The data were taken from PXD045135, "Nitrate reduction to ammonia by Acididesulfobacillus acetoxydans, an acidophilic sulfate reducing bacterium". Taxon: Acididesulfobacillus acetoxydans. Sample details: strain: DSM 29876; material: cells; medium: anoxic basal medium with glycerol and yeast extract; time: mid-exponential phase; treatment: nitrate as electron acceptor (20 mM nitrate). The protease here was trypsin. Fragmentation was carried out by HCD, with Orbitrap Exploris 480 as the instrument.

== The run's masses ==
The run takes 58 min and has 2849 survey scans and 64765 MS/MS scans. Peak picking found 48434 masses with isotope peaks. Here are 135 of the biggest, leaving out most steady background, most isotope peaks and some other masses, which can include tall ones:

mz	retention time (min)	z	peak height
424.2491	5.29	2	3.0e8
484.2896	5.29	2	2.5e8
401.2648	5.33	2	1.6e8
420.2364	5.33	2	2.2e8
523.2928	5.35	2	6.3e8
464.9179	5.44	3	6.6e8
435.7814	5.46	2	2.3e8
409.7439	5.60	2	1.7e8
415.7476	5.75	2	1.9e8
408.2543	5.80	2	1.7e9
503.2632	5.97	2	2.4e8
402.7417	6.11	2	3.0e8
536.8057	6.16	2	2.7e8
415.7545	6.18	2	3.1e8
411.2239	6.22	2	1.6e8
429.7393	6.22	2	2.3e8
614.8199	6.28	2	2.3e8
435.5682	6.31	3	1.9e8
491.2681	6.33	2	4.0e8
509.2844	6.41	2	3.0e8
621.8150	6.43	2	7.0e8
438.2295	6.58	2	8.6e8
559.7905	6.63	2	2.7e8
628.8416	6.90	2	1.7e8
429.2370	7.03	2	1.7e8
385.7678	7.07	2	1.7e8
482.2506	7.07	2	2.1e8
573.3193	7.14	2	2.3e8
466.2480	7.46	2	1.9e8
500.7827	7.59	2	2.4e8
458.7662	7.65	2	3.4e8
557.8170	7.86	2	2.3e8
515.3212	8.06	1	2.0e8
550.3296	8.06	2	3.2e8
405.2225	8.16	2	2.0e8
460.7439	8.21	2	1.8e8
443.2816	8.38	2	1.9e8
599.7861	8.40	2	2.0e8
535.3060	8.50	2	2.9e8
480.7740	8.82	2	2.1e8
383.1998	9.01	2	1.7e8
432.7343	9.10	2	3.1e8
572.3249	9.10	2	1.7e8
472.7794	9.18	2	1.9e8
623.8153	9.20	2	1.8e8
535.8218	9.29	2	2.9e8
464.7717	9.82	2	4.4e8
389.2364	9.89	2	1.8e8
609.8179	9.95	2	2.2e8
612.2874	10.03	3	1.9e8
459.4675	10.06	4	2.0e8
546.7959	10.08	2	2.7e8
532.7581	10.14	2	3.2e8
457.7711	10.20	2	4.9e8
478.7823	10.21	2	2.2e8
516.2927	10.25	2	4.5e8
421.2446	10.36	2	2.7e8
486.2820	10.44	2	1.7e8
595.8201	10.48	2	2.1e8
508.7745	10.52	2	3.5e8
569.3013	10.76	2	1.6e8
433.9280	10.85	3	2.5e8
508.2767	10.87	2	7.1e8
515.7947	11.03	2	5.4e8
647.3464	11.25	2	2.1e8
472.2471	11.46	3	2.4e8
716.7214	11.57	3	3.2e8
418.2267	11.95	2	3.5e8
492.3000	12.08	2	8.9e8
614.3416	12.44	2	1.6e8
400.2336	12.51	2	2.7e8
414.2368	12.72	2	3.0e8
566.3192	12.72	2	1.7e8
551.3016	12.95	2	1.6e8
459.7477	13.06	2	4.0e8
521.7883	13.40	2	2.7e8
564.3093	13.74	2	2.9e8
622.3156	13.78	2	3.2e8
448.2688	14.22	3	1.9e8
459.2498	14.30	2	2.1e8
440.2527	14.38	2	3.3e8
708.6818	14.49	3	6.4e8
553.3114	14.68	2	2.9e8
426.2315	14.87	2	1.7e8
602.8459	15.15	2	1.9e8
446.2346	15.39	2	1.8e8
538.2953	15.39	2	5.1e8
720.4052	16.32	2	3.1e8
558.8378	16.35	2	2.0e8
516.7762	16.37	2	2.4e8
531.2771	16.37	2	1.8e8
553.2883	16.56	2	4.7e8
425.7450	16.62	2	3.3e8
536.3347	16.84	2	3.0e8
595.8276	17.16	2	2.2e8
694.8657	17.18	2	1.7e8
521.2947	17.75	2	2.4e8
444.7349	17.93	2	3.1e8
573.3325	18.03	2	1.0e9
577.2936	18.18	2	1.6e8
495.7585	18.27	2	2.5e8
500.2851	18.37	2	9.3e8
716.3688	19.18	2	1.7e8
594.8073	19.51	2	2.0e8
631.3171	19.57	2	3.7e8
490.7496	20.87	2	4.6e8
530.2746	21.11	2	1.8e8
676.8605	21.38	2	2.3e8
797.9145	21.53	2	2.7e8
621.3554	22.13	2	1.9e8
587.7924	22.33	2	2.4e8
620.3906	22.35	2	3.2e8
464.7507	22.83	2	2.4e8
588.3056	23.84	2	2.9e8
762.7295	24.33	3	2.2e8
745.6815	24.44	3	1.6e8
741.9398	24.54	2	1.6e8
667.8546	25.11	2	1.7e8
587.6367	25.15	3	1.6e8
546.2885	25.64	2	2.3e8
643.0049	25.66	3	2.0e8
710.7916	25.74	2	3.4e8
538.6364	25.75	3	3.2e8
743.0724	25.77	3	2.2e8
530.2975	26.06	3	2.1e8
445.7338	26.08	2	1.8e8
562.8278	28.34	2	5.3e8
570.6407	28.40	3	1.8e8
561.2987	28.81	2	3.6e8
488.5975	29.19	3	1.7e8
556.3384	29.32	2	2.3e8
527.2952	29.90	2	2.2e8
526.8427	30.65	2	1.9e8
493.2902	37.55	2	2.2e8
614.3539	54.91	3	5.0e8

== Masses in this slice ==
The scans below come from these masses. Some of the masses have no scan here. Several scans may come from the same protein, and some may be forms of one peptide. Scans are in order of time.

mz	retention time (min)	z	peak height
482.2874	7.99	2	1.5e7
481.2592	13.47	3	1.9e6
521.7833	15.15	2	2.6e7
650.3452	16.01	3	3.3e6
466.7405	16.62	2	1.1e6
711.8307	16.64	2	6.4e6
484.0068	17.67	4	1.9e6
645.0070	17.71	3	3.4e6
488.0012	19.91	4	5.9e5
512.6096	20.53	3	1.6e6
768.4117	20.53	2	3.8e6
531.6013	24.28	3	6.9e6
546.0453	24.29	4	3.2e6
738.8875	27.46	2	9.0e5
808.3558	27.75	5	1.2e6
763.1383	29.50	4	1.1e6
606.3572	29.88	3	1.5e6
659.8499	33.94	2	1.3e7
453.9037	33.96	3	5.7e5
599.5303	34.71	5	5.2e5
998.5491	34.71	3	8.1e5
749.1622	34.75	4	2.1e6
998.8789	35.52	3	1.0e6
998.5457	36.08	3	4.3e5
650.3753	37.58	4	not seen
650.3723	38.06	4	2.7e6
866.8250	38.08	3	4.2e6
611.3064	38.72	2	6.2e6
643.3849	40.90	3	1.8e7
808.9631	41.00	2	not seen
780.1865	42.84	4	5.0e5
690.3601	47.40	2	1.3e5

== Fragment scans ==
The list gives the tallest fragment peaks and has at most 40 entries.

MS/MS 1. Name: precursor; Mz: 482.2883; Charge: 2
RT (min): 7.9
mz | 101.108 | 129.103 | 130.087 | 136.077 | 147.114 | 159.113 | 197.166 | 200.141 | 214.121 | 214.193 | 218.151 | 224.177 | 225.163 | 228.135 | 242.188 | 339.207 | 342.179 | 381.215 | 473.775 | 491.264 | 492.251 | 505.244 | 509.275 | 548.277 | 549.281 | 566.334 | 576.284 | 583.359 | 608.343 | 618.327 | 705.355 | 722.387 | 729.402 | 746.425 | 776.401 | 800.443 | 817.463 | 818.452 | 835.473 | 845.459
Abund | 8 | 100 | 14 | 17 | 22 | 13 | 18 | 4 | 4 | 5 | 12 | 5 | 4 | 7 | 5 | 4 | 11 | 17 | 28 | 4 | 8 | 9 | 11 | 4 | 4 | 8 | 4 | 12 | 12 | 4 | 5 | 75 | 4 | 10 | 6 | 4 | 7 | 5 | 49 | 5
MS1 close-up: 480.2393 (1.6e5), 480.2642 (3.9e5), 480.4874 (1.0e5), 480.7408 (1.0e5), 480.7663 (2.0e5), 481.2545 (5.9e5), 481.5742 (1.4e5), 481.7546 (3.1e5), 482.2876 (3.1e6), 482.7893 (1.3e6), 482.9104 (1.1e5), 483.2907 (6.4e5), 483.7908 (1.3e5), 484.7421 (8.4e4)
Ions assigned: a1 = 101.11; y1-H2O = 129.10; y1-NH3 = 130.09; imm(Y) = 136.08; y1 = 147.11; y2-H2O = 200.14; int(NV) = 214.12; a2 = 214.19; y2 = 218.15; b2-H2O = 224.18; b2-NH3 = 225.16; int(IN) = 228.14; b2 = 242.19; b3-NH3 = 339.21; int(NVQ) = 342.18; y3 = 381.22; prec-NH3++ = 473.78; y4-H2O = 491.26; y4-NH3 = 492.25; int(NVQY) = 505.24; y4 = 509.28; b5-NH3 = 566.33; b5 = 583.36; y5 = 608.34; y6-NH3 = 705.36; y6 = 722.39; b6-NH3 = 729.40; b6 = 746.43; b7 = 817.46; y7-NH3 = 818.45; y7 = 835.47
Suggested sequence: KINVQYAK (high, 99%)
Source protein: Protein translocase subunit SecY (secY, A0A8S0WWB5)

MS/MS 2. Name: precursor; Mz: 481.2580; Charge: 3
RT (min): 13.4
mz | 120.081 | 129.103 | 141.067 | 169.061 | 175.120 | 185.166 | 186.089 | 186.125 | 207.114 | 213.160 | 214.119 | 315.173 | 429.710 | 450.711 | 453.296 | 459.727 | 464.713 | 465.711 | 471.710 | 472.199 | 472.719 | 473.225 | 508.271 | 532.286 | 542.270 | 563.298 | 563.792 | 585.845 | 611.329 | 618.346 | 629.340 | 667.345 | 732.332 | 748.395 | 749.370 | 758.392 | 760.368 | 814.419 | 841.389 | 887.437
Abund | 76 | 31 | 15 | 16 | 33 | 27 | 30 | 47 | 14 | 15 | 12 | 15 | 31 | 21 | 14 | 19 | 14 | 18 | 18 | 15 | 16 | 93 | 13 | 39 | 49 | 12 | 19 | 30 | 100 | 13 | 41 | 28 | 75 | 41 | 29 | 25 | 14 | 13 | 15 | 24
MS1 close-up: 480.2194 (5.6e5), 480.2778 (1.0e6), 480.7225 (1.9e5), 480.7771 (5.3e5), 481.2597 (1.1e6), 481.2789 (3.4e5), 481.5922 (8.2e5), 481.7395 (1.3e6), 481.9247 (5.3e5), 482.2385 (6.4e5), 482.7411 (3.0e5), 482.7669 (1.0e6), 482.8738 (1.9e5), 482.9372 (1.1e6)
Ions assigned: imm(F) = 120.08; b2-NH3 = 169.06; y1 = 175.12; b2 = 186.09; y6++ = 315.17; y9++ = 508.27; y5 = 532.29; y10-H2O++ = 563.30; y10-NH3++ = 563.79; y6-H2O = 611.33; y6 = 629.34; y7-H2O = 758.39; y8 = 887.44
Suggested sequence: ANLQKE(-h2o)FPSGNVR (medium, 75%)
Source protein: Glycerol-3-phosphate dehydrogenase (DEACI_1302, A0A8S0W7E1), if the peptide is right

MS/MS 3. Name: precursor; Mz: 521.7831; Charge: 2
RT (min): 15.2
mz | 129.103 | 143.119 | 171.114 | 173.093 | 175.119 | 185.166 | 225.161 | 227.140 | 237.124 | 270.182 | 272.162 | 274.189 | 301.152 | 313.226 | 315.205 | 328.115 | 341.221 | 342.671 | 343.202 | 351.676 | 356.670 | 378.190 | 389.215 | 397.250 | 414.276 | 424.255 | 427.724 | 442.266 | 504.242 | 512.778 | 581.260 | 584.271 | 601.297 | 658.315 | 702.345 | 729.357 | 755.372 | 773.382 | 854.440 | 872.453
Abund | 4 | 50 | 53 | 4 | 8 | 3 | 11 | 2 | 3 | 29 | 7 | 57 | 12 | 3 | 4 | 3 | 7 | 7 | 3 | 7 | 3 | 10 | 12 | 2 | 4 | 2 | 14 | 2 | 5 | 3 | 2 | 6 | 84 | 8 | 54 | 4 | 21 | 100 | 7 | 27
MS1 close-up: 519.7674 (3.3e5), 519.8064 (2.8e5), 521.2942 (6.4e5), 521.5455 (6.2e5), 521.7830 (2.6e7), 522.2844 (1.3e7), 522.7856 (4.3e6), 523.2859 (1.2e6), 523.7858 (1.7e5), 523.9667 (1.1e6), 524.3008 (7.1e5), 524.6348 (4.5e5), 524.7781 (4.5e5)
Ions assigned: a2 = 143.12; b2 = 171.11; int(AT) = 173.09; y1 = 175.12; b3 = 270.18; int(VAT) = 272.16; y2 = 274.19; y5++ = 301.15; a4 = 313.23; int(PDD) = 328.12; b4 = 341.22; y6-H2O++ = 342.67; y6++ = 351.68; y7-H2O++ = 378.19; y3 = 389.22; a5 = 414.28; b5-H2O = 424.26; y8-H2O++ = 427.72; b5 = 442.27; y4 = 504.24; prec-H2O++ = 512.78; y5-NH3 = 584.27; y5 = 601.30; y6 = 702.35; y7-H2O = 755.37; y7 = 773.38; y8-H2O = 854.44; y8 = 872.45
Suggested sequence: GLVATPDDVR (high, 99%)
Source protein: Glycerol-3-phosphate dehydrogenase (DEACI_1302, A0A8S0W7E1)

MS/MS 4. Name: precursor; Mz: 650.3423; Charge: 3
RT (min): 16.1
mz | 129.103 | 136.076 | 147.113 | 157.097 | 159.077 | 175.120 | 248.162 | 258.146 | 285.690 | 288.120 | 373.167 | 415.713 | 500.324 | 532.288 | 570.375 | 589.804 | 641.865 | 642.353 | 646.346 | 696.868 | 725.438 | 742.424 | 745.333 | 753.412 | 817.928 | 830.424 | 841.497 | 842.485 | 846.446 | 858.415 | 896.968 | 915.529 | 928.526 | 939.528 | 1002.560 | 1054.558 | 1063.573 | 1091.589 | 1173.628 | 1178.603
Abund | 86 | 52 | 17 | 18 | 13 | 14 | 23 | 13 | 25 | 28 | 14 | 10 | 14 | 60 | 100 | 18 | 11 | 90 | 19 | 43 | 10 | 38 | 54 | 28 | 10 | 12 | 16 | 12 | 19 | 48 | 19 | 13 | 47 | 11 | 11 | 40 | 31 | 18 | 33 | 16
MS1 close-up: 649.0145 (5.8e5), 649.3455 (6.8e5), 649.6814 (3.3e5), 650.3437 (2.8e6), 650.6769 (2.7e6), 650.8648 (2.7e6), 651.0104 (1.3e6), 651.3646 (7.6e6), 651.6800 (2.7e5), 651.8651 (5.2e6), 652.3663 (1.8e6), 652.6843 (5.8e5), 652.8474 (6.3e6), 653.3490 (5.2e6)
Ions assigned: a2 = 129.10; y1 = 147.11; b2 = 157.10; b3 = 258.15; int(TGE) = 288.12; y4 = 500.32; y9++ = 532.29; y10++ = 589.80; y11++ = 646.35; y12++ = 696.87; y13++ = 753.41; y14++ = 817.93; y15++ = 846.45; y16++ = 896.97; y9 = 1063.57; y10 = 1178.60
Suggested sequence: GVTGEITIDPNTHNPQKK (fairly high, 90%)
Source protein: Extracellular ligand-binding receptor (DEACI_0435, A0A8S0XAH4)

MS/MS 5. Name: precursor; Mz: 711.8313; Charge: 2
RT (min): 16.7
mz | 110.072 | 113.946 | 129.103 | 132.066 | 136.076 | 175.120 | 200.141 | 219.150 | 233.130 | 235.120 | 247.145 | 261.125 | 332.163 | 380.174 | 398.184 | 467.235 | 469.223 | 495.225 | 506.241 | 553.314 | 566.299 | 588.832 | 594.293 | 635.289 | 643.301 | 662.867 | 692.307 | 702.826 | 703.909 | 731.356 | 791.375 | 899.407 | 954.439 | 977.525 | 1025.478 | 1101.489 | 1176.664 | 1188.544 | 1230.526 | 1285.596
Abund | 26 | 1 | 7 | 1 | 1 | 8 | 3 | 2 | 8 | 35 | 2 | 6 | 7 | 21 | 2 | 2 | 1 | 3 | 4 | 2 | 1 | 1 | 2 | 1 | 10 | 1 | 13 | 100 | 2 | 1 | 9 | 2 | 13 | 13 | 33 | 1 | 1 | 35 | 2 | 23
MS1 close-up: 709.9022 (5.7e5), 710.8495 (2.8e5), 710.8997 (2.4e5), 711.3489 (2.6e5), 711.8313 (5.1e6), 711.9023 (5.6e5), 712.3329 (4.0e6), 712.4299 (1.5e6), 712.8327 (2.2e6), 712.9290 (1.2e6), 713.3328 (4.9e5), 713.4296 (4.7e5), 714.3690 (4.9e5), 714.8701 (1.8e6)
Ions assigned: imm(H) = 110.07; imm(Y) = 136.08; y1 = 175.12; int(PY-CO) = 233.13; b2 = 235.12; int(PY) = 261.13; int(PYA) = 332.16; b3-H2O = 380.17; b3 = 398.18; b4 = 469.22; int(PYAY) = 495.23; y4 = 506.24; int(PYAYV) = 594.29; y5 = 635.29; y11++ = 643.30; y6 = 692.31; prec-H2O++ = 702.83; b6 = 731.36; y7 = 791.38; b8-H2O = 899.41; y8 = 954.44; y9 = 1025.48; b10-H2O = 1101.49; y10 = 1188.54; b11-H2O = 1230.53; y11 = 1285.60
Suggested sequence: HPYAYVGEMAER (high, 99%)
Source protein: Glycerol-3-phosphate dehydrogenase (DEACI_1302, A0A8S0W7E1)

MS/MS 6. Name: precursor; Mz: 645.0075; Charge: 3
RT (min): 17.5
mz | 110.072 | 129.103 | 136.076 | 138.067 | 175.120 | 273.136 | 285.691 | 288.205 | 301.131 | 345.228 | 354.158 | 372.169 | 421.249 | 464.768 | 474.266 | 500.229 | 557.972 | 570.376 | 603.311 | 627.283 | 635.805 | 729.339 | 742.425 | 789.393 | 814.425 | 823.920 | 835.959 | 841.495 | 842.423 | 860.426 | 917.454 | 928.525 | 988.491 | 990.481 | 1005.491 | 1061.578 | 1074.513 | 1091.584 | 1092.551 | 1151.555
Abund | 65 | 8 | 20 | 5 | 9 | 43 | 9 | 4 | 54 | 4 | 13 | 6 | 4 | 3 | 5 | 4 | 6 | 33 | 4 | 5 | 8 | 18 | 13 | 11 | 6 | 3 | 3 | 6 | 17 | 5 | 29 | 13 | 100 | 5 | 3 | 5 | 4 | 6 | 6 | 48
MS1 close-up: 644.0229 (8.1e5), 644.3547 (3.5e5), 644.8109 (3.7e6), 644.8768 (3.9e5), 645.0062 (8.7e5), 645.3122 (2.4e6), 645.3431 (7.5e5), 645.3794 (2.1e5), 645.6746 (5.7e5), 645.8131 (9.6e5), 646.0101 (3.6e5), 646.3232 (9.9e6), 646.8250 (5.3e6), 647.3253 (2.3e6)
Ions assigned: imm(Y) = 136.08; y1 = 175.12; y5++ = 285.69; y2 = 288.21; y8++ = 421.25; y9++ = 464.77; y5 = 570.38; b6 = 729.34; y7 = 742.43; y15-H2O++ = 814.43; y8 = 841.50; b7 = 842.42; y9 = 928.53; b8 = 1005.49; b9-H2O = 1074.51; y10 = 1091.58
Suggested sequence: MRPTENIYSVGDPGKIR (high, 99%)
Source protein: GDP-6-deoxy-D-mannose reductase (DEACI_0201, A0A8S0Y1K7)
Likely interfering peptide: HYAGAWEEAVR/2 at m/z 644.81, with b2 = 301.13; y3 = 345.23; b3 = 372.17; b5 = 500.23; y5 = 603.31; y6 = 789.39; y7 = 860.43; y8 = 917.45; y9 = 988.49; y10 = 1151.56

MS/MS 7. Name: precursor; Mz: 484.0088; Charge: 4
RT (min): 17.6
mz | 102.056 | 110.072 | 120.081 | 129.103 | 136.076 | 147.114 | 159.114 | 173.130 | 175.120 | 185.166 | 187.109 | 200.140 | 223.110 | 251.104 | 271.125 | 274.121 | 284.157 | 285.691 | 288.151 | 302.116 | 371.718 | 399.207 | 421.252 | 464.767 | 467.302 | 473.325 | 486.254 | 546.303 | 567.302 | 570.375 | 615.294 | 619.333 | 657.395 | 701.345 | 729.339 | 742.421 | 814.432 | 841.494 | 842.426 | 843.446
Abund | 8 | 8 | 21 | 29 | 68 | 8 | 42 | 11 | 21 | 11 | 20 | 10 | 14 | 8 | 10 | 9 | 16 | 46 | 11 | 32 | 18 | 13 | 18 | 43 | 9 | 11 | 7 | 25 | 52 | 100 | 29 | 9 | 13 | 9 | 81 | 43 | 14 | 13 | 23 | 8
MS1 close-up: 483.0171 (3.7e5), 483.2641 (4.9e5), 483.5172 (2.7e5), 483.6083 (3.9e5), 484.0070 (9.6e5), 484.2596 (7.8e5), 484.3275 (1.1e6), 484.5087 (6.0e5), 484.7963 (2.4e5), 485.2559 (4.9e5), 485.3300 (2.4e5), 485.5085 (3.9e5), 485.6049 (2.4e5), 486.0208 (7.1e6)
The same neutral mass as scan 6, in a different charge state and at about the same time. The peaks in common include that scan's b7, y1, y5, y5++, y7, y8, y8++ and y9++.
Ions assigned: imm(E) = 102.06; imm(Y) = 136.08; int(SV-CO) = 159.11; y1 = 175.12; int(SV) = 187.11; y3-NH3++ = 200.14; int(YS-CO) = 223.11; int(YS) = 251.10; b2-NH3 = 271.13; y5++ = 285.69; b2 = 288.15; y7++ = 371.72; y8++ = 421.25; y9++ = 464.77; y4 = 473.33; b4 = 486.25; y10++ = 546.30; y5 = 570.38; b5 = 615.29; a6 = 701.35; b6 = 729.34; y7 = 742.42; y15-H2O++ = 814.43; y8 = 841.49; b7 = 842.43
Suggested sequence: MRPTENIYSVGDPGKIR (high, 99%)
Source protein: GDP-6-deoxy-D-mannose reductase (DEACI_0201, A0A8S0Y1K7)

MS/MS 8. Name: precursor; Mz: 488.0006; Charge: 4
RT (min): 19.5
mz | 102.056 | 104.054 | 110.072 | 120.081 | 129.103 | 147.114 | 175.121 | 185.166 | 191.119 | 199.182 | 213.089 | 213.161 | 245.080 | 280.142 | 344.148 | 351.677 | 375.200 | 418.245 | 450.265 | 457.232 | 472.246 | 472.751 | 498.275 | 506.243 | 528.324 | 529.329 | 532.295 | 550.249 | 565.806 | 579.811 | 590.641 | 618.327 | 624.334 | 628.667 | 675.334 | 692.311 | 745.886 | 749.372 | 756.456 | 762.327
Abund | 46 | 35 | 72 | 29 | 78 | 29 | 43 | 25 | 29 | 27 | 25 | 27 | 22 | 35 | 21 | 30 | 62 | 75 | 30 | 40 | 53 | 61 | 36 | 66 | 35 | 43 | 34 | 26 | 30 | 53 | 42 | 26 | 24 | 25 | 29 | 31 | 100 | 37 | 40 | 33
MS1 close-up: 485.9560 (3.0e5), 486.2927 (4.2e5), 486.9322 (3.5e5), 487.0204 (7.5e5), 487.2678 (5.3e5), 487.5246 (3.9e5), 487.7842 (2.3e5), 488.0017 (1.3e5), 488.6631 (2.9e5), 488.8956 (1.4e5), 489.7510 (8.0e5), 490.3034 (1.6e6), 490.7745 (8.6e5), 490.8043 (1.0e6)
Compared with scan 5, the neutral mass is about 526.33 Da heavier. Shared peaks include scan 5's y1, y4 and y6.
Ions assigned: imm(E) = 102.06; imm(M) = 104.05; imm(H) = 110.07; y1 = 175.12; b3-H2O++ = 191.12; y3 = 375.20; b8++ = 498.28; y4 = 506.24; b9++ = 579.81; y6 = 692.31
Suggested sequence: RLEKHPYAYVGEMAER (fairly high, 90%)
Source protein: Glycerol-3-phosphate dehydrogenase (DEACI_1302, A0A8S0W7E1)

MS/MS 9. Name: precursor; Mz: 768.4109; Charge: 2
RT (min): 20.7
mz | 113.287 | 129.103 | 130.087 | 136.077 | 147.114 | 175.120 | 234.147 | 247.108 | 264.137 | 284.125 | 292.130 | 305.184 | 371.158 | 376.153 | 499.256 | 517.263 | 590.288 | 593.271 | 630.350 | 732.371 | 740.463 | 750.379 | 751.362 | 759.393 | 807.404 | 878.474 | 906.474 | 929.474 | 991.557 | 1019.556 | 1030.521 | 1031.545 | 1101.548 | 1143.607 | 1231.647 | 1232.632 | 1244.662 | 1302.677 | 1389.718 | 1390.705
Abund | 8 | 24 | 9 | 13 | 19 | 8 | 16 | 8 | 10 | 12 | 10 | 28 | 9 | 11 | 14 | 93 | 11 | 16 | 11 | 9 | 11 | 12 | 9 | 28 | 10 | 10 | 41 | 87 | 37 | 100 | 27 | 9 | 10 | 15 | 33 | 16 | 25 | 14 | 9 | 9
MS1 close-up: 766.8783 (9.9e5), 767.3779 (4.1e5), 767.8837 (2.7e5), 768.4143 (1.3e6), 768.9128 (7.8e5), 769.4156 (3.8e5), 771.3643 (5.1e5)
Ions assigned: y1-H2O = 129.10; y1-NH3 = 130.09; imm(Y) = 136.08; y1 = 147.11; y2 = 234.15; int(PDA) = 284.13; y3 = 305.18; int(PDAS) = 371.16; y5-H2O = 499.26; y5 = 517.26; b5 = 593.27; y6 = 630.35; b7 = 807.40; a8 = 878.47; b8 = 906.47; a9 = 991.56; b9 = 1019.56; b11 = 1231.65; b12 = 1302.68; b13 = 1389.72
Suggested sequence: RTYGDLTVIPDASK (high, 99%)
Source protein: GDP-6-deoxy-D-mannose reductase (DEACI_0201, A0A8S0Y1K7)

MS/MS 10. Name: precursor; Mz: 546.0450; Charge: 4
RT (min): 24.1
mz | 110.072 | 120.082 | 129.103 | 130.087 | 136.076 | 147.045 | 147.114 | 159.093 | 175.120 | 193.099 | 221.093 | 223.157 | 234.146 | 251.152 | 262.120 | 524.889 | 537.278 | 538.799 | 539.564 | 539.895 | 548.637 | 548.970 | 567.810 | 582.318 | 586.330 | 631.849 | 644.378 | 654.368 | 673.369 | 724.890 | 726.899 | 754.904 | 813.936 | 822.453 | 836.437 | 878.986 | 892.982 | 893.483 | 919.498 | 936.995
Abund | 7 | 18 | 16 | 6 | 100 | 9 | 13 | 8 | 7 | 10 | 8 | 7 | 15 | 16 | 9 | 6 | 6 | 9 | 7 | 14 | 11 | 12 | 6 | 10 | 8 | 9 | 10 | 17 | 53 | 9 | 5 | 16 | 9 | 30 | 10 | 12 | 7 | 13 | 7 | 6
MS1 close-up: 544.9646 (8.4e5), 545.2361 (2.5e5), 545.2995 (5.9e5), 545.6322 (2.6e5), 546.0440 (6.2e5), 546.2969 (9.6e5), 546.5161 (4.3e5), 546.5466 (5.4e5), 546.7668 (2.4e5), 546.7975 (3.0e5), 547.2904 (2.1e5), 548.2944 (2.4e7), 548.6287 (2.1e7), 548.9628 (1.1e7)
Ions assigned: imm(F) = 120.08; y1-H2O = 129.10; y1-NH3 = 130.09; imm(Y) = 136.08; y1 = 147.11; a2 = 193.10; b2 = 221.09; y2 = 234.15; int(GGF) = 262.12; y15+++ = 548.64; y15+++ isotope = 548.97; y16+++ = 586.33; y18+++ = 654.37; y19+++ = 673.37; b14-NH3++ = 726.90; y15-NH3++ = 813.94; y15++ = 822.45; b16++ = 836.44; y16++ = 878.99
Suggested sequence: YGGFIPGLRPGRPTSDYISK (fairly high, 90%)
Source protein: Protein translocase subunit SecY (secY, A0A8S0WWB5)

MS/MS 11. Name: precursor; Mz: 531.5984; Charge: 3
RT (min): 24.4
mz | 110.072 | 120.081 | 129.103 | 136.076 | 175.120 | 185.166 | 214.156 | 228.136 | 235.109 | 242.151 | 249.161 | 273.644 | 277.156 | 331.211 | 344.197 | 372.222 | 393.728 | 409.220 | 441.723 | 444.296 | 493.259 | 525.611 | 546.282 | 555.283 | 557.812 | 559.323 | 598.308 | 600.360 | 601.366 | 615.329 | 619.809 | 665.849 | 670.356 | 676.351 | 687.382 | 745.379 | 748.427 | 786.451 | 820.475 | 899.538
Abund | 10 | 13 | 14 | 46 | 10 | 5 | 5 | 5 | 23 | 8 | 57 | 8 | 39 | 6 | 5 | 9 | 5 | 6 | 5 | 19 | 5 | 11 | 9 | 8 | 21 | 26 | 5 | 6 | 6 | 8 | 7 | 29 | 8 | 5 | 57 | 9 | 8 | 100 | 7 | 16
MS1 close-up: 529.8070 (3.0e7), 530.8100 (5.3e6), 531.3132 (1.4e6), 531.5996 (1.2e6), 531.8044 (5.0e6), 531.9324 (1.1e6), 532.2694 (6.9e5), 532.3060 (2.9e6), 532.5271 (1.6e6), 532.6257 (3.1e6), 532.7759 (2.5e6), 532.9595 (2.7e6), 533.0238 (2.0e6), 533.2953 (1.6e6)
Ions assigned: imm(H) = 110.07; imm(F) = 120.08; imm(Y) = 136.08; y1 = 175.12; a2 = 235.11; y4++ = 273.64; y3 = 409.22; y12+++ = 493.26; y4 = 546.28; y9++ = 557.81; y10++ = 615.33; y11++ = 665.85
Suggested sequence: DFTDVRDVVHAYR (fairly high, 90%)
Source protein: GDP-6-deoxy-D-mannose reductase (DEACI_0201, A0A8S0Y1K7)
Likely interfering peptide: YLVQDLGVR/2 at m/z 531.80, with b2 = 277.16; y3 = 331.21; y4 = 444.30; y5 = 559.32; y6 = 687.38; y7 = 786.45; y8 = 899.54

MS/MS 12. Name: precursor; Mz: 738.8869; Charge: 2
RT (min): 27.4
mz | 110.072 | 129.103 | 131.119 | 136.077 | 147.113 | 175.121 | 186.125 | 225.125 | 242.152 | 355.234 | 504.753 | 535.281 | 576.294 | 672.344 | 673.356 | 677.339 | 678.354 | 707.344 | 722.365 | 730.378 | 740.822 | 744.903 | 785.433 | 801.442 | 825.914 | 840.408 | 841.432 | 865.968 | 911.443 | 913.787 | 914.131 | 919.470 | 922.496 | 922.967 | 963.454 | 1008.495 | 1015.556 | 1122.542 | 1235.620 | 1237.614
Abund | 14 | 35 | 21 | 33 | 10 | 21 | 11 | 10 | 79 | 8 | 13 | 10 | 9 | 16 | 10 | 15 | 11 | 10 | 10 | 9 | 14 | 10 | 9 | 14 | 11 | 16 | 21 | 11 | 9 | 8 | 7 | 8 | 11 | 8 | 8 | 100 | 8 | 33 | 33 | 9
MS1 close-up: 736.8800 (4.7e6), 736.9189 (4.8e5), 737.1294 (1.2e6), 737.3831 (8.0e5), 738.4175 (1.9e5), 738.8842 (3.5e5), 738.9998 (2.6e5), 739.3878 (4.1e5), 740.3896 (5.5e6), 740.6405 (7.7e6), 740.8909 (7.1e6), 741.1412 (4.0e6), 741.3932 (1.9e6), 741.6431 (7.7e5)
Ions assigned: imm(Y) = 136.08; y1 = 175.12; b2-NH3 = 225.13; b2 = 242.15; b3 = 355.23; y9++ = 504.75; y5 = 576.29; y6 = 677.34; prec-NH3++ = 730.38; y7 = 840.41; y8 = 911.44; y9 = 1008.50; y10 = 1122.54; y11 = 1235.62
Suggested sequence: LQLNPAYTGTWGR (high, 99%)
Source protein: Glycerol-3-phosphate dehydrogenase (DEACI_1302, A0A8S0W7E1)

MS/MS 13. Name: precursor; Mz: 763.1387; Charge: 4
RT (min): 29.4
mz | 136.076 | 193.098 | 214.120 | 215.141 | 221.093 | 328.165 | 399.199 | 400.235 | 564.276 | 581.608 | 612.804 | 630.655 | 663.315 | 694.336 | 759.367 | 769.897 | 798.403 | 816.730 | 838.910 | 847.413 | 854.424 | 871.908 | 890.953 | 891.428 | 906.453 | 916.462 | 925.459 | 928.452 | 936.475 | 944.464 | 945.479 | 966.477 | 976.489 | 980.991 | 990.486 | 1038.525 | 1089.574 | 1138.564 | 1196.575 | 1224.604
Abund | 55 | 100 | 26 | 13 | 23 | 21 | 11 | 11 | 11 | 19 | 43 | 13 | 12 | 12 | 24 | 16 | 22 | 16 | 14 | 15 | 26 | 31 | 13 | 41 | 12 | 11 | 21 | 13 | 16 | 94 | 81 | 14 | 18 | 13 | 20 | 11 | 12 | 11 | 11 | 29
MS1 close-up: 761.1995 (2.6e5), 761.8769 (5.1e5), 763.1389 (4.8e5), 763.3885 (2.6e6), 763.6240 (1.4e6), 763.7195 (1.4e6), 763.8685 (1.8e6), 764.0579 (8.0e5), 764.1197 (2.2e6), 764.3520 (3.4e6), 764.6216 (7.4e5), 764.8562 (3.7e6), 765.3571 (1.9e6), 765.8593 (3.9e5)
Ions assigned: imm(Y) = 136.08; a2 = 215.14; y3 = 400.24; y14++ = 769.90; y15++ = 798.40; y17++ = 890.95; b27+++ = 916.46; b9 = 936.48; b11-H2O = 1138.56
Suggested sequence: ELIDAGHTVYGLGQGPFSLGTHADNVPQR (low, 60%)
Source protein: GDP-6-deoxy-D-mannose reductase (DEACI_0201, A0A8S0Y1K7), if the peptide is right
Likely interfering peptide: GYGGGVIGRYTDLPEEYPHVAEFHTMR/4 at m/z 763.62, with b2 = 221.09; y7 = 891.43; y8 = 990.49; b12 = 1196.58; y10 = 1224.60

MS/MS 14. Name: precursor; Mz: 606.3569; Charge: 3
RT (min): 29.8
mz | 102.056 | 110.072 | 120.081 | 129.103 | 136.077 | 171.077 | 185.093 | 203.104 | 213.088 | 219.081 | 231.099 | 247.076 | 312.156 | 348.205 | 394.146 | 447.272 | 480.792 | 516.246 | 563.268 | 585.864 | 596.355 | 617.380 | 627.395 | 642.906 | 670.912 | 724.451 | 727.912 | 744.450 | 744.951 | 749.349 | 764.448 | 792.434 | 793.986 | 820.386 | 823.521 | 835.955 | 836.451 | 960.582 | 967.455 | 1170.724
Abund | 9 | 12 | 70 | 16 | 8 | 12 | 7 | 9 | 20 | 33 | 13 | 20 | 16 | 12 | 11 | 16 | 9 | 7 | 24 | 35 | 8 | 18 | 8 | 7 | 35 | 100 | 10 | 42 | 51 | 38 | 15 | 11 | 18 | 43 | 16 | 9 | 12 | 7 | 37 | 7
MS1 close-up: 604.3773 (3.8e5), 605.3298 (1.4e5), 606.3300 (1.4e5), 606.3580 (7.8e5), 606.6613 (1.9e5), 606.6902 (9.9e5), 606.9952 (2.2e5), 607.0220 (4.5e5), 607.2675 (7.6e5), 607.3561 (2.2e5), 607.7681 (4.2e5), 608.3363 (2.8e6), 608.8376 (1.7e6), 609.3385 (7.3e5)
Ions assigned: a1 = 102.06; imm(H) = 110.07; imm(F) = 120.08; y1-H2O = 129.10; a2 = 203.10; b2-H2O = 213.09; b2 = 231.10; b3-H2O = 312.16; int(PLH) = 348.21; int(PLHV) = 447.27; y9++ = 480.79; b5-H2O = 516.25; y11++ = 585.86; y6 = 627.40; y13++ = 670.91; y7 = 724.45; y14++ = 744.45; y14++ isotope = 744.95; y15++ = 793.99; y8 = 823.52; y9 = 960.58; y11 = 1170.72
Suggested sequence: ETVFGLPLHVPPLRGGK (high, 99%)
Source protein: Glycerol-3-phosphate dehydrogenase (DEACI_1302, A0A8S0W7E1)
Likely interfering peptide: DMFAWGEETK/2 at m/z 607.27, with b2 = 247.08; b3 = 394.15; y5 = 563.27; y6 = 749.35; y7 = 820.39; y8 = 967.46

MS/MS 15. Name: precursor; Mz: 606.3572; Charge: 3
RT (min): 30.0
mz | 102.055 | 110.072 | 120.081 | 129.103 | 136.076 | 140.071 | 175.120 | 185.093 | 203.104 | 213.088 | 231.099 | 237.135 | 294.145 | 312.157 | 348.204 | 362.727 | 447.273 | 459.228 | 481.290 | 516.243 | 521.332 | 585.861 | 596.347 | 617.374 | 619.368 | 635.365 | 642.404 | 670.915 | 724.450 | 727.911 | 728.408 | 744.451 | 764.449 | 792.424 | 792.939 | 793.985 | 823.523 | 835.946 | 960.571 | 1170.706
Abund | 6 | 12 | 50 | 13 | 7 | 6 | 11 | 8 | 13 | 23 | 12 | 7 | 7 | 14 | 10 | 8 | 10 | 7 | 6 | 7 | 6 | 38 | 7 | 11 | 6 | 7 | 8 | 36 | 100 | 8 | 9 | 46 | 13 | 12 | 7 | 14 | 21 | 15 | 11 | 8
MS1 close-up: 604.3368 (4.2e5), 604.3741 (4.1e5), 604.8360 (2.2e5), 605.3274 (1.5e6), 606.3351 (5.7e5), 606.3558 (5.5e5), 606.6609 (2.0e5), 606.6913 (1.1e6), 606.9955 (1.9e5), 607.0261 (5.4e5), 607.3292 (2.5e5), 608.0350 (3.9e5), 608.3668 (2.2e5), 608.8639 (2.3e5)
Same precursor as scan 14 and at about the same time. Recurring here: that scan's y7, y8, y9, y11, y11++, y13++, y14++ and y15++.
Ions assigned: a1 = 102.06; imm(H) = 110.07; imm(F) = 120.08; y1-H2O = 129.10; a2 = 203.10; b2-H2O = 213.09; b2 = 231.10; int(HV) = 237.14; b3-H2O = 312.16; int(PLH) = 348.20; y7++ = 362.73; int(PLHV) = 447.27; b4-H2O = 459.23; int(PLRGG) = 481.29; b5-H2O = 516.24; y11++ = 585.86; y12++ = 642.40; y13++ = 670.92; y7 = 724.45; y14++ = 744.45; y15++ = 793.99; y8 = 823.52; y9 = 960.57; y11 = 1170.71
Suggested sequence: ETVFGLPLHVPPLRGGK (high, 99%)
Source protein: Glycerol-3-phosphate dehydrogenase (DEACI_1302, A0A8S0W7E1)

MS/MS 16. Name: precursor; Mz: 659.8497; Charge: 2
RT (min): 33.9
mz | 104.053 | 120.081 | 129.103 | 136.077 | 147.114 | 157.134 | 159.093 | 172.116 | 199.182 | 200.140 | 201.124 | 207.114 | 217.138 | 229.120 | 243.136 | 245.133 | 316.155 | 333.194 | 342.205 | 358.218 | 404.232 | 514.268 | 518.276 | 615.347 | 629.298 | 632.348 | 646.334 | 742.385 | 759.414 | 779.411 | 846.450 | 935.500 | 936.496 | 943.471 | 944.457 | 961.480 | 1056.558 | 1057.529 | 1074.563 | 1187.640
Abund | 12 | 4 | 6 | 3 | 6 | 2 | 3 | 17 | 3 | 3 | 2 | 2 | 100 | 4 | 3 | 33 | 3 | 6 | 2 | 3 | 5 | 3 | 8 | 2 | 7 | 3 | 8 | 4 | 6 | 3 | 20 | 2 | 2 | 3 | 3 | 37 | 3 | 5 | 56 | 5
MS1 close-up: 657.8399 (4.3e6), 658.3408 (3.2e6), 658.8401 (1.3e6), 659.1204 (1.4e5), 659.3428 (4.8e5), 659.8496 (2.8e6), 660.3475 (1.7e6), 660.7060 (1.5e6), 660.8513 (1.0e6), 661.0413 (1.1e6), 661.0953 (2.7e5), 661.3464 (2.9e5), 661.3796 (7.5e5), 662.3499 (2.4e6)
Ions assigned: imm(M) = 104.05; y1-H2O = 129.10; y1 = 147.11; imm(W) = 159.09; int(SL) = 201.12; a2 = 217.14; int(LD) = 229.12; b2 = 245.13; int(LDS) = 316.16; y2 = 333.19; int(ILD) = 342.21; b3 = 358.22; y3 = 404.23; y4 = 518.28; y5 = 646.33; y6-NH3 = 742.39; y6 = 759.41; y7 = 846.45; y8-H2O = 943.47; y8-NH3 = 944.46; y8 = 961.48; y9-H2O = 1056.56; y9-NH3 = 1057.53; y9 = 1074.56; y10 = 1187.64
Suggested sequence: MILDSLQNAWK (high, 99%)
Source protein: Protein translocase subunit SecY (secY, A0A8S0WWB5)

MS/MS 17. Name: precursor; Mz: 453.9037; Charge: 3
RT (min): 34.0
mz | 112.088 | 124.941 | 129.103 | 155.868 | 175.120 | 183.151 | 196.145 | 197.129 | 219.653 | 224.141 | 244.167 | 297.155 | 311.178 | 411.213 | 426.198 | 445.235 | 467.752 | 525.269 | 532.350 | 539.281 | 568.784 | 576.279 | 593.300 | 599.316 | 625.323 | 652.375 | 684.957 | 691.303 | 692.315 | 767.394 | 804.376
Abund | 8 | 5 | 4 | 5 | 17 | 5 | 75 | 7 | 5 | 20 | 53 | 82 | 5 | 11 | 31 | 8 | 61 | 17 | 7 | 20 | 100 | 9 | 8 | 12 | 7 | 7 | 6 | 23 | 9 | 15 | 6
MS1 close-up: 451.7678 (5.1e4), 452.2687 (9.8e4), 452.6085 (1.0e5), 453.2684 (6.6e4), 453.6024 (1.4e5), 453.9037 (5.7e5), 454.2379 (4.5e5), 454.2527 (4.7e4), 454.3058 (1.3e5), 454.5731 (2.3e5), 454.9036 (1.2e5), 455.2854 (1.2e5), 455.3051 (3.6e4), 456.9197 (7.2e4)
Ions assigned: none made
Suggested sequence: no confident match

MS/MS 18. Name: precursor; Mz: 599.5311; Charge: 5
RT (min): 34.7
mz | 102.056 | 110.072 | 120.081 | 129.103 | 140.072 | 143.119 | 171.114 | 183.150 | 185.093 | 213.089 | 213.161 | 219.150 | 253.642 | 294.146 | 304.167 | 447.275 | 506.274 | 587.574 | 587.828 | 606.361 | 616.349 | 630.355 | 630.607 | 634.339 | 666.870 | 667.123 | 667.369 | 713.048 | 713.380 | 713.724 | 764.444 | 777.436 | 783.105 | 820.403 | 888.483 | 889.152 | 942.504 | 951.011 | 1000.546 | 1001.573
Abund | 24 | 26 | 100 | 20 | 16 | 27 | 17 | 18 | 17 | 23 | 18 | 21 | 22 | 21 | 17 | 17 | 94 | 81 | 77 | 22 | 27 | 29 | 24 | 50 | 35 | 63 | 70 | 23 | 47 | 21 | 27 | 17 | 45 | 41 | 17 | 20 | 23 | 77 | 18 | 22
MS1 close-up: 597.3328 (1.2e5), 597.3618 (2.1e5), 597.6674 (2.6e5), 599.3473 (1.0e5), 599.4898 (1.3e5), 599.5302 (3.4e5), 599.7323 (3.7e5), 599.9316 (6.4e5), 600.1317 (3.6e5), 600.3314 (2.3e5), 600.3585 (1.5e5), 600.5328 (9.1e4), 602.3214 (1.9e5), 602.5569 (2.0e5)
Ions assigned: a1 = 102.06; imm(H) = 110.07; imm(F) = 120.08; int(GL-CO) = 143.12; int(GL) = 171.11; b2-H2O = 213.09; y4++ = 253.64; int(VFG) = 304.17; int(PLHV) = 447.28; y4 = 506.27; y5 = 634.34; y18+++ = 667.37; y19+++ = 713.05; y19+++ isotope = 713.38; y21+++ = 783.11; y7 = 820.40; y17-NH3++ = 942.50; y17++ = 951.01; y18++ = 1000.55
Suggested sequence: ETVFGLPLHVPPLRGGKDFLGEQPYAR (fairly high, 90%)
Source protein: Glycerol-3-phosphate dehydrogenase (DEACI_1302, A0A8S0W7E1)

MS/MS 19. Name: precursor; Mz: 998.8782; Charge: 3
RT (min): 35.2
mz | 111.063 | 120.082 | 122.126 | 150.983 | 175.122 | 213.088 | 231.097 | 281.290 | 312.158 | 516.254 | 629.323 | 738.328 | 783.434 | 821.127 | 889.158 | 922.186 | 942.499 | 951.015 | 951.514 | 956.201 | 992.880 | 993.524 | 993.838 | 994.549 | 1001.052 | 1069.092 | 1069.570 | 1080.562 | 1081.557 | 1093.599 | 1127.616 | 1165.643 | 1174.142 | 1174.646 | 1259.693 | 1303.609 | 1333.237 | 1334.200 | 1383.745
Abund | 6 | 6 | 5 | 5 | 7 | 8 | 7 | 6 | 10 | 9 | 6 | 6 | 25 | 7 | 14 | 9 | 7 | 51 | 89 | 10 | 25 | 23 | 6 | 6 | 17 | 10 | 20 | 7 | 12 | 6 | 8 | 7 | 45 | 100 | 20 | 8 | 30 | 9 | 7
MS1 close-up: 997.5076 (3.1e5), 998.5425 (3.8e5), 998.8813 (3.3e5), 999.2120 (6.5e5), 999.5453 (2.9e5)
Ions assigned: imm(F) = 120.08; y1 = 175.12; b2-H2O = 213.09; b2 = 231.10; b3-H2O = 312.16; b5-H2O = 516.25; b6-H2O = 629.32; y24+++ = 889.16; y25+++ = 922.19; y17-H2O++ = 942.50; y17++ = 951.51; prec-H2O+++ = 992.88; b9 = 994.55; y18++ = 1001.05; y19++ = 1069.57; y9 = 1081.56; b10 = 1093.60; y21-H2O++ = 1165.64; y21++ = 1174.65; y23++ = 1259.69; y24++ = 1333.24
Suggested sequence: ETVFGLPLHVPPLRGGKDFLGEQ(deam)PYAR (very low, 25%) / ETVFGLPLHVPPLR(cit)GGKDFLGEQPYAR (very low, 5%)
Source protein: Glycerol-3-phosphate dehydrogenase (DEACI_1302, A0A8S0W7E1), if the peptide is right

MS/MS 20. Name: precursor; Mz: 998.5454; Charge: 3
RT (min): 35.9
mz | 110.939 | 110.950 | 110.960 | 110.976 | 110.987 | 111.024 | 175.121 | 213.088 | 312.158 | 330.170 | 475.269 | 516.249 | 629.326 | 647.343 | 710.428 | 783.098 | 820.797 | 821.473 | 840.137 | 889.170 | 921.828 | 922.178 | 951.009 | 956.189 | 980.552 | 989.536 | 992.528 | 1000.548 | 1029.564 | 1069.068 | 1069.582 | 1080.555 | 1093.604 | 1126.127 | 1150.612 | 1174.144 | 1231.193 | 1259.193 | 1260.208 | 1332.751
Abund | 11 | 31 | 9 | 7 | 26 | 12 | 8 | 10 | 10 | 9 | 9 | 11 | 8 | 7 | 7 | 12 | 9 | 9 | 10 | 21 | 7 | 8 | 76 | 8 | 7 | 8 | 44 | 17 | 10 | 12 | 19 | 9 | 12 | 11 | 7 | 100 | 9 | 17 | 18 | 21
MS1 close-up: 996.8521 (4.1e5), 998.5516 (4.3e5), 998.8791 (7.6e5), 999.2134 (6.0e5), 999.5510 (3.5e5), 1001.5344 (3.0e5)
Relative to scan 15, this peptide measures about 1176.56 Da heavier. Moved by the same mass, divided by the ion's charge: that scan's y7++ to 951.01 (y17++ here), y11++ to 1174.14 (y21++ here), y13++ to 1259.19 (y23++ here), y14++ to 1332.75 (y24++ here).
Ions assigned: y1 = 175.12; b2-H2O = 213.09; b3-H2O = 312.16; b3 = 330.17; b5-H2O = 516.25; b6-H2O = 629.33; b6 = 647.34; y17++ = 951.01; prec-H2O+++ = 992.53; y18++ = 1000.55; y19++ = 1069.07; y9 = 1080.56; b10 = 1093.60; y21++ = 1174.14; y23++ = 1259.19; y24++ = 1332.75
Suggested sequence: ETVFGLPLHVPPLRGGKDFLGEQPYAR (fairly high, 90%)
Source protein: Glycerol-3-phosphate dehydrogenase (DEACI_1302, A0A8S0W7E1)

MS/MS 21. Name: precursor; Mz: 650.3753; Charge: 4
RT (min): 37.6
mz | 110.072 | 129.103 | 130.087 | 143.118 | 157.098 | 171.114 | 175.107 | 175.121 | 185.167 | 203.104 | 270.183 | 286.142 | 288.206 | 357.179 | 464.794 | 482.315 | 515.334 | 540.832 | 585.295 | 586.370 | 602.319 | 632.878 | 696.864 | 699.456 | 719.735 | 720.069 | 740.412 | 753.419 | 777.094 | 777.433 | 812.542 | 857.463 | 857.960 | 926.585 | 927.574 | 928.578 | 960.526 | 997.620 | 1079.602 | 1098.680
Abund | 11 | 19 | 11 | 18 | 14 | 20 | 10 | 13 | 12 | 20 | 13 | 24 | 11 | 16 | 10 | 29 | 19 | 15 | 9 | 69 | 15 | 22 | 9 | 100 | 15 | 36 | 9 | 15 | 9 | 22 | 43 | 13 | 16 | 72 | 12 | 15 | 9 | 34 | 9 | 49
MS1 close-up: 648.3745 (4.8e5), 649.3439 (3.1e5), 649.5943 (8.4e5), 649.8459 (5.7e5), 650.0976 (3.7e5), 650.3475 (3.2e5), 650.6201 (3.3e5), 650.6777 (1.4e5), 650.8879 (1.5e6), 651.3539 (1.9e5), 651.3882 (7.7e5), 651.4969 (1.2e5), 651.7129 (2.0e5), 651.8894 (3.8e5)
Compared with scan 3, the neutral mass is about 1555.92 Da heavier. The peaks in common include scan 3's b2, b3 and y1.
Ions assigned: imm(H) = 110.07; a2 = 143.12; b2 = 171.11; y1 = 175.12; b3 = 270.18; y2 = 288.21; y8++ = 464.79; y4 = 482.32; y19+++ = 719.74; y19+++ isotope = 720.07; y20+++ = 753.42; y21+++ = 777.09; y21+++ isotope = 777.43; y8 = 928.58; y10 = 1098.68
Suggested sequence: GLVATPDDVRETVFGLPLHVPPLR (fairly high, 90%)
Source protein: Glycerol-3-phosphate dehydrogenase (DEACI_1302, A0A8S0W7E1)
Likely interfering peptide: TTTANLLANILR/2 at m/z 650.89, with b2 = 203.10; y4 = 515.33; y5 = 586.37; b6 = 602.32; y6 = 699.46; y7 = 812.54; y8 = 926.59; y9 = 997.62

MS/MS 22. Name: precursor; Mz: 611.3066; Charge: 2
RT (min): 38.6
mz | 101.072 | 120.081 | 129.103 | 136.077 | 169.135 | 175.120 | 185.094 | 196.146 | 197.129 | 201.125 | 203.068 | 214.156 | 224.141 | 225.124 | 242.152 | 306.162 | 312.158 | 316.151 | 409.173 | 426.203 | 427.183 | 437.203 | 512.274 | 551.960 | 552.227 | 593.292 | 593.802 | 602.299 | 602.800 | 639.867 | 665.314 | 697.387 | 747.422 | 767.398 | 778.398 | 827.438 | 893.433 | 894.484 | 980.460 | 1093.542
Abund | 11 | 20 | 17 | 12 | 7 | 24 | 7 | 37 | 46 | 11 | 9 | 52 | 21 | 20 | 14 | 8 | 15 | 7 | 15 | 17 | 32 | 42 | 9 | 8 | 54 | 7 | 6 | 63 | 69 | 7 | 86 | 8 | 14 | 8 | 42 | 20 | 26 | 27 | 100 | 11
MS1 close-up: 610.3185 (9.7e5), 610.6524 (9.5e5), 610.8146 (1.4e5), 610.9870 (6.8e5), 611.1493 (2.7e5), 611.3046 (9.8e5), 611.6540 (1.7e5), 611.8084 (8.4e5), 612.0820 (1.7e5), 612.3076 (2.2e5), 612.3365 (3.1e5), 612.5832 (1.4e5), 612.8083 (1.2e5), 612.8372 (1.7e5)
Ions assigned: a1 = 101.07; y1 = 175.12; int(LS) = 201.13; int(SD) = 203.07; a2 = 214.16; b2-H2O = 224.14; b2-NH3 = 225.12; b2 = 242.15; y2 = 306.16; b3-NH3 = 312.16; int(LSD) = 316.15; b4-H2O = 426.20; b4-NH3 = 427.18; y3 = 437.20; y4 = 552.23; prec-H2O++ = 602.30; prec-H2O++ isotope = 602.80; y5 = 665.31; b7-H2O = 767.40; y6 = 778.40; y7 = 893.43; y8 = 980.46; y9 = 1093.54
Suggested sequence: QLSDILDMMR (high, 99%)
Source protein: GDP-6-deoxy-D-mannose reductase (DEACI_0201, A0A8S0Y1K7)

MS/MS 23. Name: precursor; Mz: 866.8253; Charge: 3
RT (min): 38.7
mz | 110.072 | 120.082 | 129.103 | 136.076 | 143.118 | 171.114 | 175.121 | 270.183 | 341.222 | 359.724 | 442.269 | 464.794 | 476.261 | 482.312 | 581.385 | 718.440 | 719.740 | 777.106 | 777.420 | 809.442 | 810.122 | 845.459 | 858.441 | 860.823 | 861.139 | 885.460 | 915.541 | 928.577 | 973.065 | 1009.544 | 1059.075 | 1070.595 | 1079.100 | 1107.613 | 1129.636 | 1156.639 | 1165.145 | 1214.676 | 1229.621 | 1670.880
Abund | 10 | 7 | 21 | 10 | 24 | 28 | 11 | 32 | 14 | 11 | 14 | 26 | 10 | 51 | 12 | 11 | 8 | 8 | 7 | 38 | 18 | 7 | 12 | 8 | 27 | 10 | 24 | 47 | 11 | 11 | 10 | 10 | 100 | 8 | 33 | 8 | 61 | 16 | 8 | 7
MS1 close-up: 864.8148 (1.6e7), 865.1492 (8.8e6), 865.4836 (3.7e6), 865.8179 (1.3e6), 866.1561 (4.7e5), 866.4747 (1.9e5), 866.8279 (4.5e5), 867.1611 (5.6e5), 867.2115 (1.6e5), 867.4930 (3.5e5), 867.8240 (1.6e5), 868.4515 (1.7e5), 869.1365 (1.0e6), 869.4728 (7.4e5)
Same neutral mass as scan 21, in a different charge state. Shared peaks include scan 21's b2, b3, y1, y4, y8 and y8++.
Ions assigned: imm(H) = 110.07; imm(F) = 120.08; a2 = 143.12; b2 = 171.11; y1 = 175.12; b3 = 270.18; b4 = 341.22; y6++ = 359.72; b5 = 442.27; y8++ = 464.79; y4 = 482.31; y5 = 581.39; y6 = 718.44; y22+++ = 810.12; prec-H2O+++ = 860.82; prec-NH3+++ = 861.14; y16++ = 915.54; y8 = 928.58; y17++ = 973.07; b19++ = 1009.54; b20++ = 1059.08; y19-NH3++ = 1070.60; y19++ = 1079.10; b21++ = 1107.61; y20++ = 1129.64; y21-NH3++ = 1156.64; y21++ = 1165.15; y22++ = 1214.68; b16 = 1670.88
Suggested sequence: GLVATPDDVRETVFGLPLHVPPLR (high, 99%)
Source protein: Glycerol-3-phosphate dehydrogenase (DEACI_1302, A0A8S0W7E1)

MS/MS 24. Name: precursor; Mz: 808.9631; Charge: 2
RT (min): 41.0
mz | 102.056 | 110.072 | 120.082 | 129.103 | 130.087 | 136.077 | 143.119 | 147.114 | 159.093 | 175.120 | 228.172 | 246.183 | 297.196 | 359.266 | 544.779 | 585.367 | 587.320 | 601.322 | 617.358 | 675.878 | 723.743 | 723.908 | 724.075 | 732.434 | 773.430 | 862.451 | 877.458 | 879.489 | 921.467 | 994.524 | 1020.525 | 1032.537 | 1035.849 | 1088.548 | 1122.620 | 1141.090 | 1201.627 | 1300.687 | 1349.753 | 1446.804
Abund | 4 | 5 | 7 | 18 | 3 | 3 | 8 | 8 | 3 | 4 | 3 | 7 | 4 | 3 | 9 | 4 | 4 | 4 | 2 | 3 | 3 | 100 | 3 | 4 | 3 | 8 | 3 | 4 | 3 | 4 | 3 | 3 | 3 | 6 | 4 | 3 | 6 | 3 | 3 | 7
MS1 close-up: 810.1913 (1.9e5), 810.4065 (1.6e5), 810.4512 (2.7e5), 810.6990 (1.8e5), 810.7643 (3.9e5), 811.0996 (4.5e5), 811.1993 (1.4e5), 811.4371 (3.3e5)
Ions assigned: imm(E) = 102.06; imm(F) = 120.08; y1-H2O = 129.10; y1-NH3 = 130.09; a2 = 143.12; y1 = 147.11; y2-H2O = 228.17; y2 = 246.18; y3 = 359.27; y5 = 585.37; y13++ = 723.91; y6 = 732.43; y14++ = 773.43; y7 = 879.49; y8 = 994.52; b10 = 1032.54; y9 = 1122.62; y12 = 1349.75; y13 = 1446.80
Suggested sequence: AVPGGLKDFFPEIVK (high, 99%)
Source protein: Glycerol-3-phosphate dehydrogenase (DEACI_1302, A0A8S0W7E1)

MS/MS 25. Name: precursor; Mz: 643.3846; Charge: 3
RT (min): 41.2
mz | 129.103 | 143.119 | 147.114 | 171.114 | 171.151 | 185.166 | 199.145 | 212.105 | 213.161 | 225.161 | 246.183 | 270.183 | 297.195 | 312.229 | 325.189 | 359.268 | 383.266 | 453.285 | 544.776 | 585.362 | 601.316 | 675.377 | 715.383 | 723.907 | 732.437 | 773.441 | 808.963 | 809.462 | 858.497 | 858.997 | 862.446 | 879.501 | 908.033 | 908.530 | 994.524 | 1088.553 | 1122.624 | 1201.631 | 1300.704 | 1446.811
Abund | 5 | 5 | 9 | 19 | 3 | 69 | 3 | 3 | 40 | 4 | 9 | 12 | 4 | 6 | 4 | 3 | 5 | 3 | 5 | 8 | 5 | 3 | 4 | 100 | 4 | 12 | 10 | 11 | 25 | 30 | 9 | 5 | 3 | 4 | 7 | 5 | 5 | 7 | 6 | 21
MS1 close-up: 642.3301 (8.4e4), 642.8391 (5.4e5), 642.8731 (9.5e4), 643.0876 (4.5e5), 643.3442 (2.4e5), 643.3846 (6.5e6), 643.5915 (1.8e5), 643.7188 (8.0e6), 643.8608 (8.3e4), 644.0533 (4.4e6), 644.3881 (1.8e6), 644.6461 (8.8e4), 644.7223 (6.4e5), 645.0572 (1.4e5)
Relative to scan 24, the neutral mass is about 311.22 Da heavier. Shared peaks include that scan's y5, y6, y7, y8, y9, y13, y13++ and y14++.
Ions assigned: y1-H2O = 129.10; int(VA-CO) = 143.12; y1 = 147.11; int(VA) = 171.11; int(VV-CO) = 171.15; a2 = 185.17; int(VV) = 199.15; int(PGG) = 212.11; b2 = 213.16; y2 = 246.18; int(VVA) = 270.18; b3 = 312.23; int(AVPG) = 325.19; y3 = 359.27; b4 = 383.27; int(PGGLK) = 453.29; y5 = 585.36; y12++ = 675.38; y13-NH3++ = 715.38; y13++ = 723.91; y6 = 732.44; y14++ = 773.44; y15++ = 808.96; y15++ isotope = 809.46; y16++ = 858.50; y16++ isotope = 859.00; y7 = 879.50; y17++ = 908.03; y17++ isotope = 908.53; y8 = 994.52; y9 = 1122.62; y13 = 1446.81
Suggested sequence: IVVAVPGGLKDFFPEIVK (high, 99%)
Source protein: Glycerol-3-phosphate dehydrogenase (DEACI_1302, A0A8S0W7E1)

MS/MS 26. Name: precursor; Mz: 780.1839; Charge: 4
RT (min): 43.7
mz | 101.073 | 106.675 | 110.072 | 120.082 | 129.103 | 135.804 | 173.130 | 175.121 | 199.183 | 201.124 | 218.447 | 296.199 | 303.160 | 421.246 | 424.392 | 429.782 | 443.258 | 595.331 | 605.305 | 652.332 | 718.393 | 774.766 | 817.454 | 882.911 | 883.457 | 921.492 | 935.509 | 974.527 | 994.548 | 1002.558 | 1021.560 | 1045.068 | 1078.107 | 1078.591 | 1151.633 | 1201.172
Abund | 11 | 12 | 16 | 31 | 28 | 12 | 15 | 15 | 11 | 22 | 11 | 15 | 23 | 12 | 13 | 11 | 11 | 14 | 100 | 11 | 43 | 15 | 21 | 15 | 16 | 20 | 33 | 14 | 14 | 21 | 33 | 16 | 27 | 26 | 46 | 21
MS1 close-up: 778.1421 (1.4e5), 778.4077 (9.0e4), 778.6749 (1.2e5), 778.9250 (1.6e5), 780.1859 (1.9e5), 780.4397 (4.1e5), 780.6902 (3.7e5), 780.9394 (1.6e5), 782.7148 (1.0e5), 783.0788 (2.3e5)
Ions assigned: imm(Q) = 101.07; imm(H) = 110.07; imm(F) = 120.08; a2 = 173.13; y1 = 175.12; b2 = 201.12; b3-H2O = 296.20; y5++ = 303.16; y5 = 605.31; y6 = 718.39; y7 = 817.45; y26+++ = 935.51; y9 = 1021.56
Suggested sequence: LSLPVLAVRPFNHIGPGQAEGFVIPDFAR (fairly high, 90%)
Source protein: GDP-6-deoxy-D-mannose reductase (DEACI_0201, A0A8S0Y1K7)

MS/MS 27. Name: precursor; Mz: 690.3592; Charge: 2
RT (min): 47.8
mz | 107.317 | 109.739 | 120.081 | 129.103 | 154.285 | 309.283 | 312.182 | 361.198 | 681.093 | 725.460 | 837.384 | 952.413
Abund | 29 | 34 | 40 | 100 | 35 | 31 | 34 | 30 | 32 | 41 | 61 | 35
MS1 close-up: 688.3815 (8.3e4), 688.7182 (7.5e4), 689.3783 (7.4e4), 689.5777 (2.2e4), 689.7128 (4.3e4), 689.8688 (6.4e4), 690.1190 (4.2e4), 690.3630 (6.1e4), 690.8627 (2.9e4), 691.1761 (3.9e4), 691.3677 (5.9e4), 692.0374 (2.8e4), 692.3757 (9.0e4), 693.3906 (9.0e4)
Ions assigned: imm(F) = 120.08; y2 = 361.20; y7 = 952.41
Suggested sequence: KLSVEEFADWR (low, 60%)
Source protein: Glycerol-3-phosphate dehydrogenase (DEACI_1302, A0A8S0W7E1), if the peptide is right

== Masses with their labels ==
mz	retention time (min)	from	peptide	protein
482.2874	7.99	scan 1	KINVQYAK	secY
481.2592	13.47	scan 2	ANLQKE(-h2o)FPSGNVR (uncertain)	Glycerol-3-phosphate dehydrogenase (A0A8S0W7E1), if the peptide is right
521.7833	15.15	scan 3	GLVATPDDVR	Glycerol-3-phosphate dehydrogenase (A0A8S0W7E1)
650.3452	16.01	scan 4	GVTGEITIDPNTHNPQKK	Extracellular ligand-binding receptor (A0A8S0XAH4)
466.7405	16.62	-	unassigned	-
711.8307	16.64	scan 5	HPYAYVGEMAER	Glycerol-3-phosphate dehydrogenase (A0A8S0W7E1)
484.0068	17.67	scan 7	MRPTENIYSVGDPGKIR	GDP-6-deoxy-D-mannose reductase (A0A8S0Y1K7)
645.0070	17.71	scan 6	MRPTENIYSVGDPGKIR	GDP-6-deoxy-D-mannose reductase (A0A8S0Y1K7)
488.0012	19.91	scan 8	RLEKHPYAYVGEMAER	Glycerol-3-phosphate dehydrogenase (A0A8S0W7E1)
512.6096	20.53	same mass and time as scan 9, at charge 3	RTYGDLTVIPDASK	GDP-6-deoxy-D-mannose reductase (A0A8S0Y1K7)
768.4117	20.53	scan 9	RTYGDLTVIPDASK	GDP-6-deoxy-D-mannose reductase (A0A8S0Y1K7)
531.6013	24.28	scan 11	DFTDVRDVVHAYR	GDP-6-deoxy-D-mannose reductase (A0A8S0Y1K7)
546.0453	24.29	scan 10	YGGFIPGLRPGRPTSDYISK	secY
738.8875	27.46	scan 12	LQLNPAYTGTWGR	Glycerol-3-phosphate dehydrogenase (A0A8S0W7E1)
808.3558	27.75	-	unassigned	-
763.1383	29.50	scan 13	ELIDAGHTVYGLGQGPFSLGTHADNVPQR (uncertain)	GDP-6-deoxy-D-mannose reductase (A0A8S0Y1K7), if the peptide is right
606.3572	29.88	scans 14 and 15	ETVFGLPLHVPPLRGGK	Glycerol-3-phosphate dehydrogenase (A0A8S0W7E1)
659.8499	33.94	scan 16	MILDSLQNAWK	secY
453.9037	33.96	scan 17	unassigned	-
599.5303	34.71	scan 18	ETVFGLPLHVPPLRGGKDFLGEQPYAR	Glycerol-3-phosphate dehydrogenase (A0A8S0W7E1)
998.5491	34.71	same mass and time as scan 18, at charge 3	ETVFGLPLHVPPLRGGKDFLGEQPYAR	Glycerol-3-phosphate dehydrogenase (A0A8S0W7E1)
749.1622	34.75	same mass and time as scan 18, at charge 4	ETVFGLPLHVPPLRGGKDFLGEQPYAR	Glycerol-3-phosphate dehydrogenase (A0A8S0W7E1)
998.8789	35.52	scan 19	ETVFGLPLHVPPLRGGKDFLGEQ(deam)PYAR (only a guess)	Glycerol-3-phosphate dehydrogenase (A0A8S0W7E1), if the peptide is right
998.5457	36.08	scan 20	ETVFGLPLHVPPLRGGKDFLGEQPYAR	Glycerol-3-phosphate dehydrogenase (A0A8S0W7E1)
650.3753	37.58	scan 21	GLVATPDDVRETVFGLPLHVPPLR	Glycerol-3-phosphate dehydrogenase (A0A8S0W7E1)
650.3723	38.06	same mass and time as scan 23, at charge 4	GLVATPDDVRETVFGLPLHVPPLR	Glycerol-3-phosphate dehydrogenase (A0A8S0W7E1)
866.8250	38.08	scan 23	GLVATPDDVRETVFGLPLHVPPLR	Glycerol-3-phosphate dehydrogenase (A0A8S0W7E1)
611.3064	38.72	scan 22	QLSDILDMMR	GDP-6-deoxy-D-mannose reductase (A0A8S0Y1K7)
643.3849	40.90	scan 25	IVVAVPGGLKDFFPEIVK	Glycerol-3-phosphate dehydrogenase (A0A8S0W7E1)
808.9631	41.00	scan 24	AVPGGLKDFFPEIVK	Glycerol-3-phosphate dehydrogenase (A0A8S0W7E1)
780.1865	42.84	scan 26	LSLPVLAVRPFNHIGPGQAEGFVIPDFAR	GDP-6-deoxy-D-mannose reductase (A0A8S0Y1K7)
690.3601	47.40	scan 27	KLSVEEFADWR (uncertain)	Glycerol-3-phosphate dehydrogenase (A0A8S0W7E1), if the peptide is right

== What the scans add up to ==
- Scans 1, 10 and 16: 3 peptides of Protein translocase subunit SecY (secY, A0A8S0WWB5). These scans cover residues 1-11, 235-242 and 342-361 of its 428 residues.
- Scans 3, 5, 8, 12, 14, 15, 18, 20, 21, 23, 24 and 25: 9 peptides of Glycerol-3-phosphate dehydrogenase (DEACI_1302, A0A8S0W7E1). These scans cover residues 54-69, 75-87, 119-136 and 302-338 of its 395 residues. Scans 2, 19 and 27 may belong here too.
- Scans 6, 7, 9, 11, 22 and 26: 5 peptides of GDP-6-deoxy-D-mannose reductase (DEACI_0201, A0A8S0Y1K7). These scans cover residues 241-269, 291-303 and 324-364 of its 397 residues. Scan 13 may belong here too.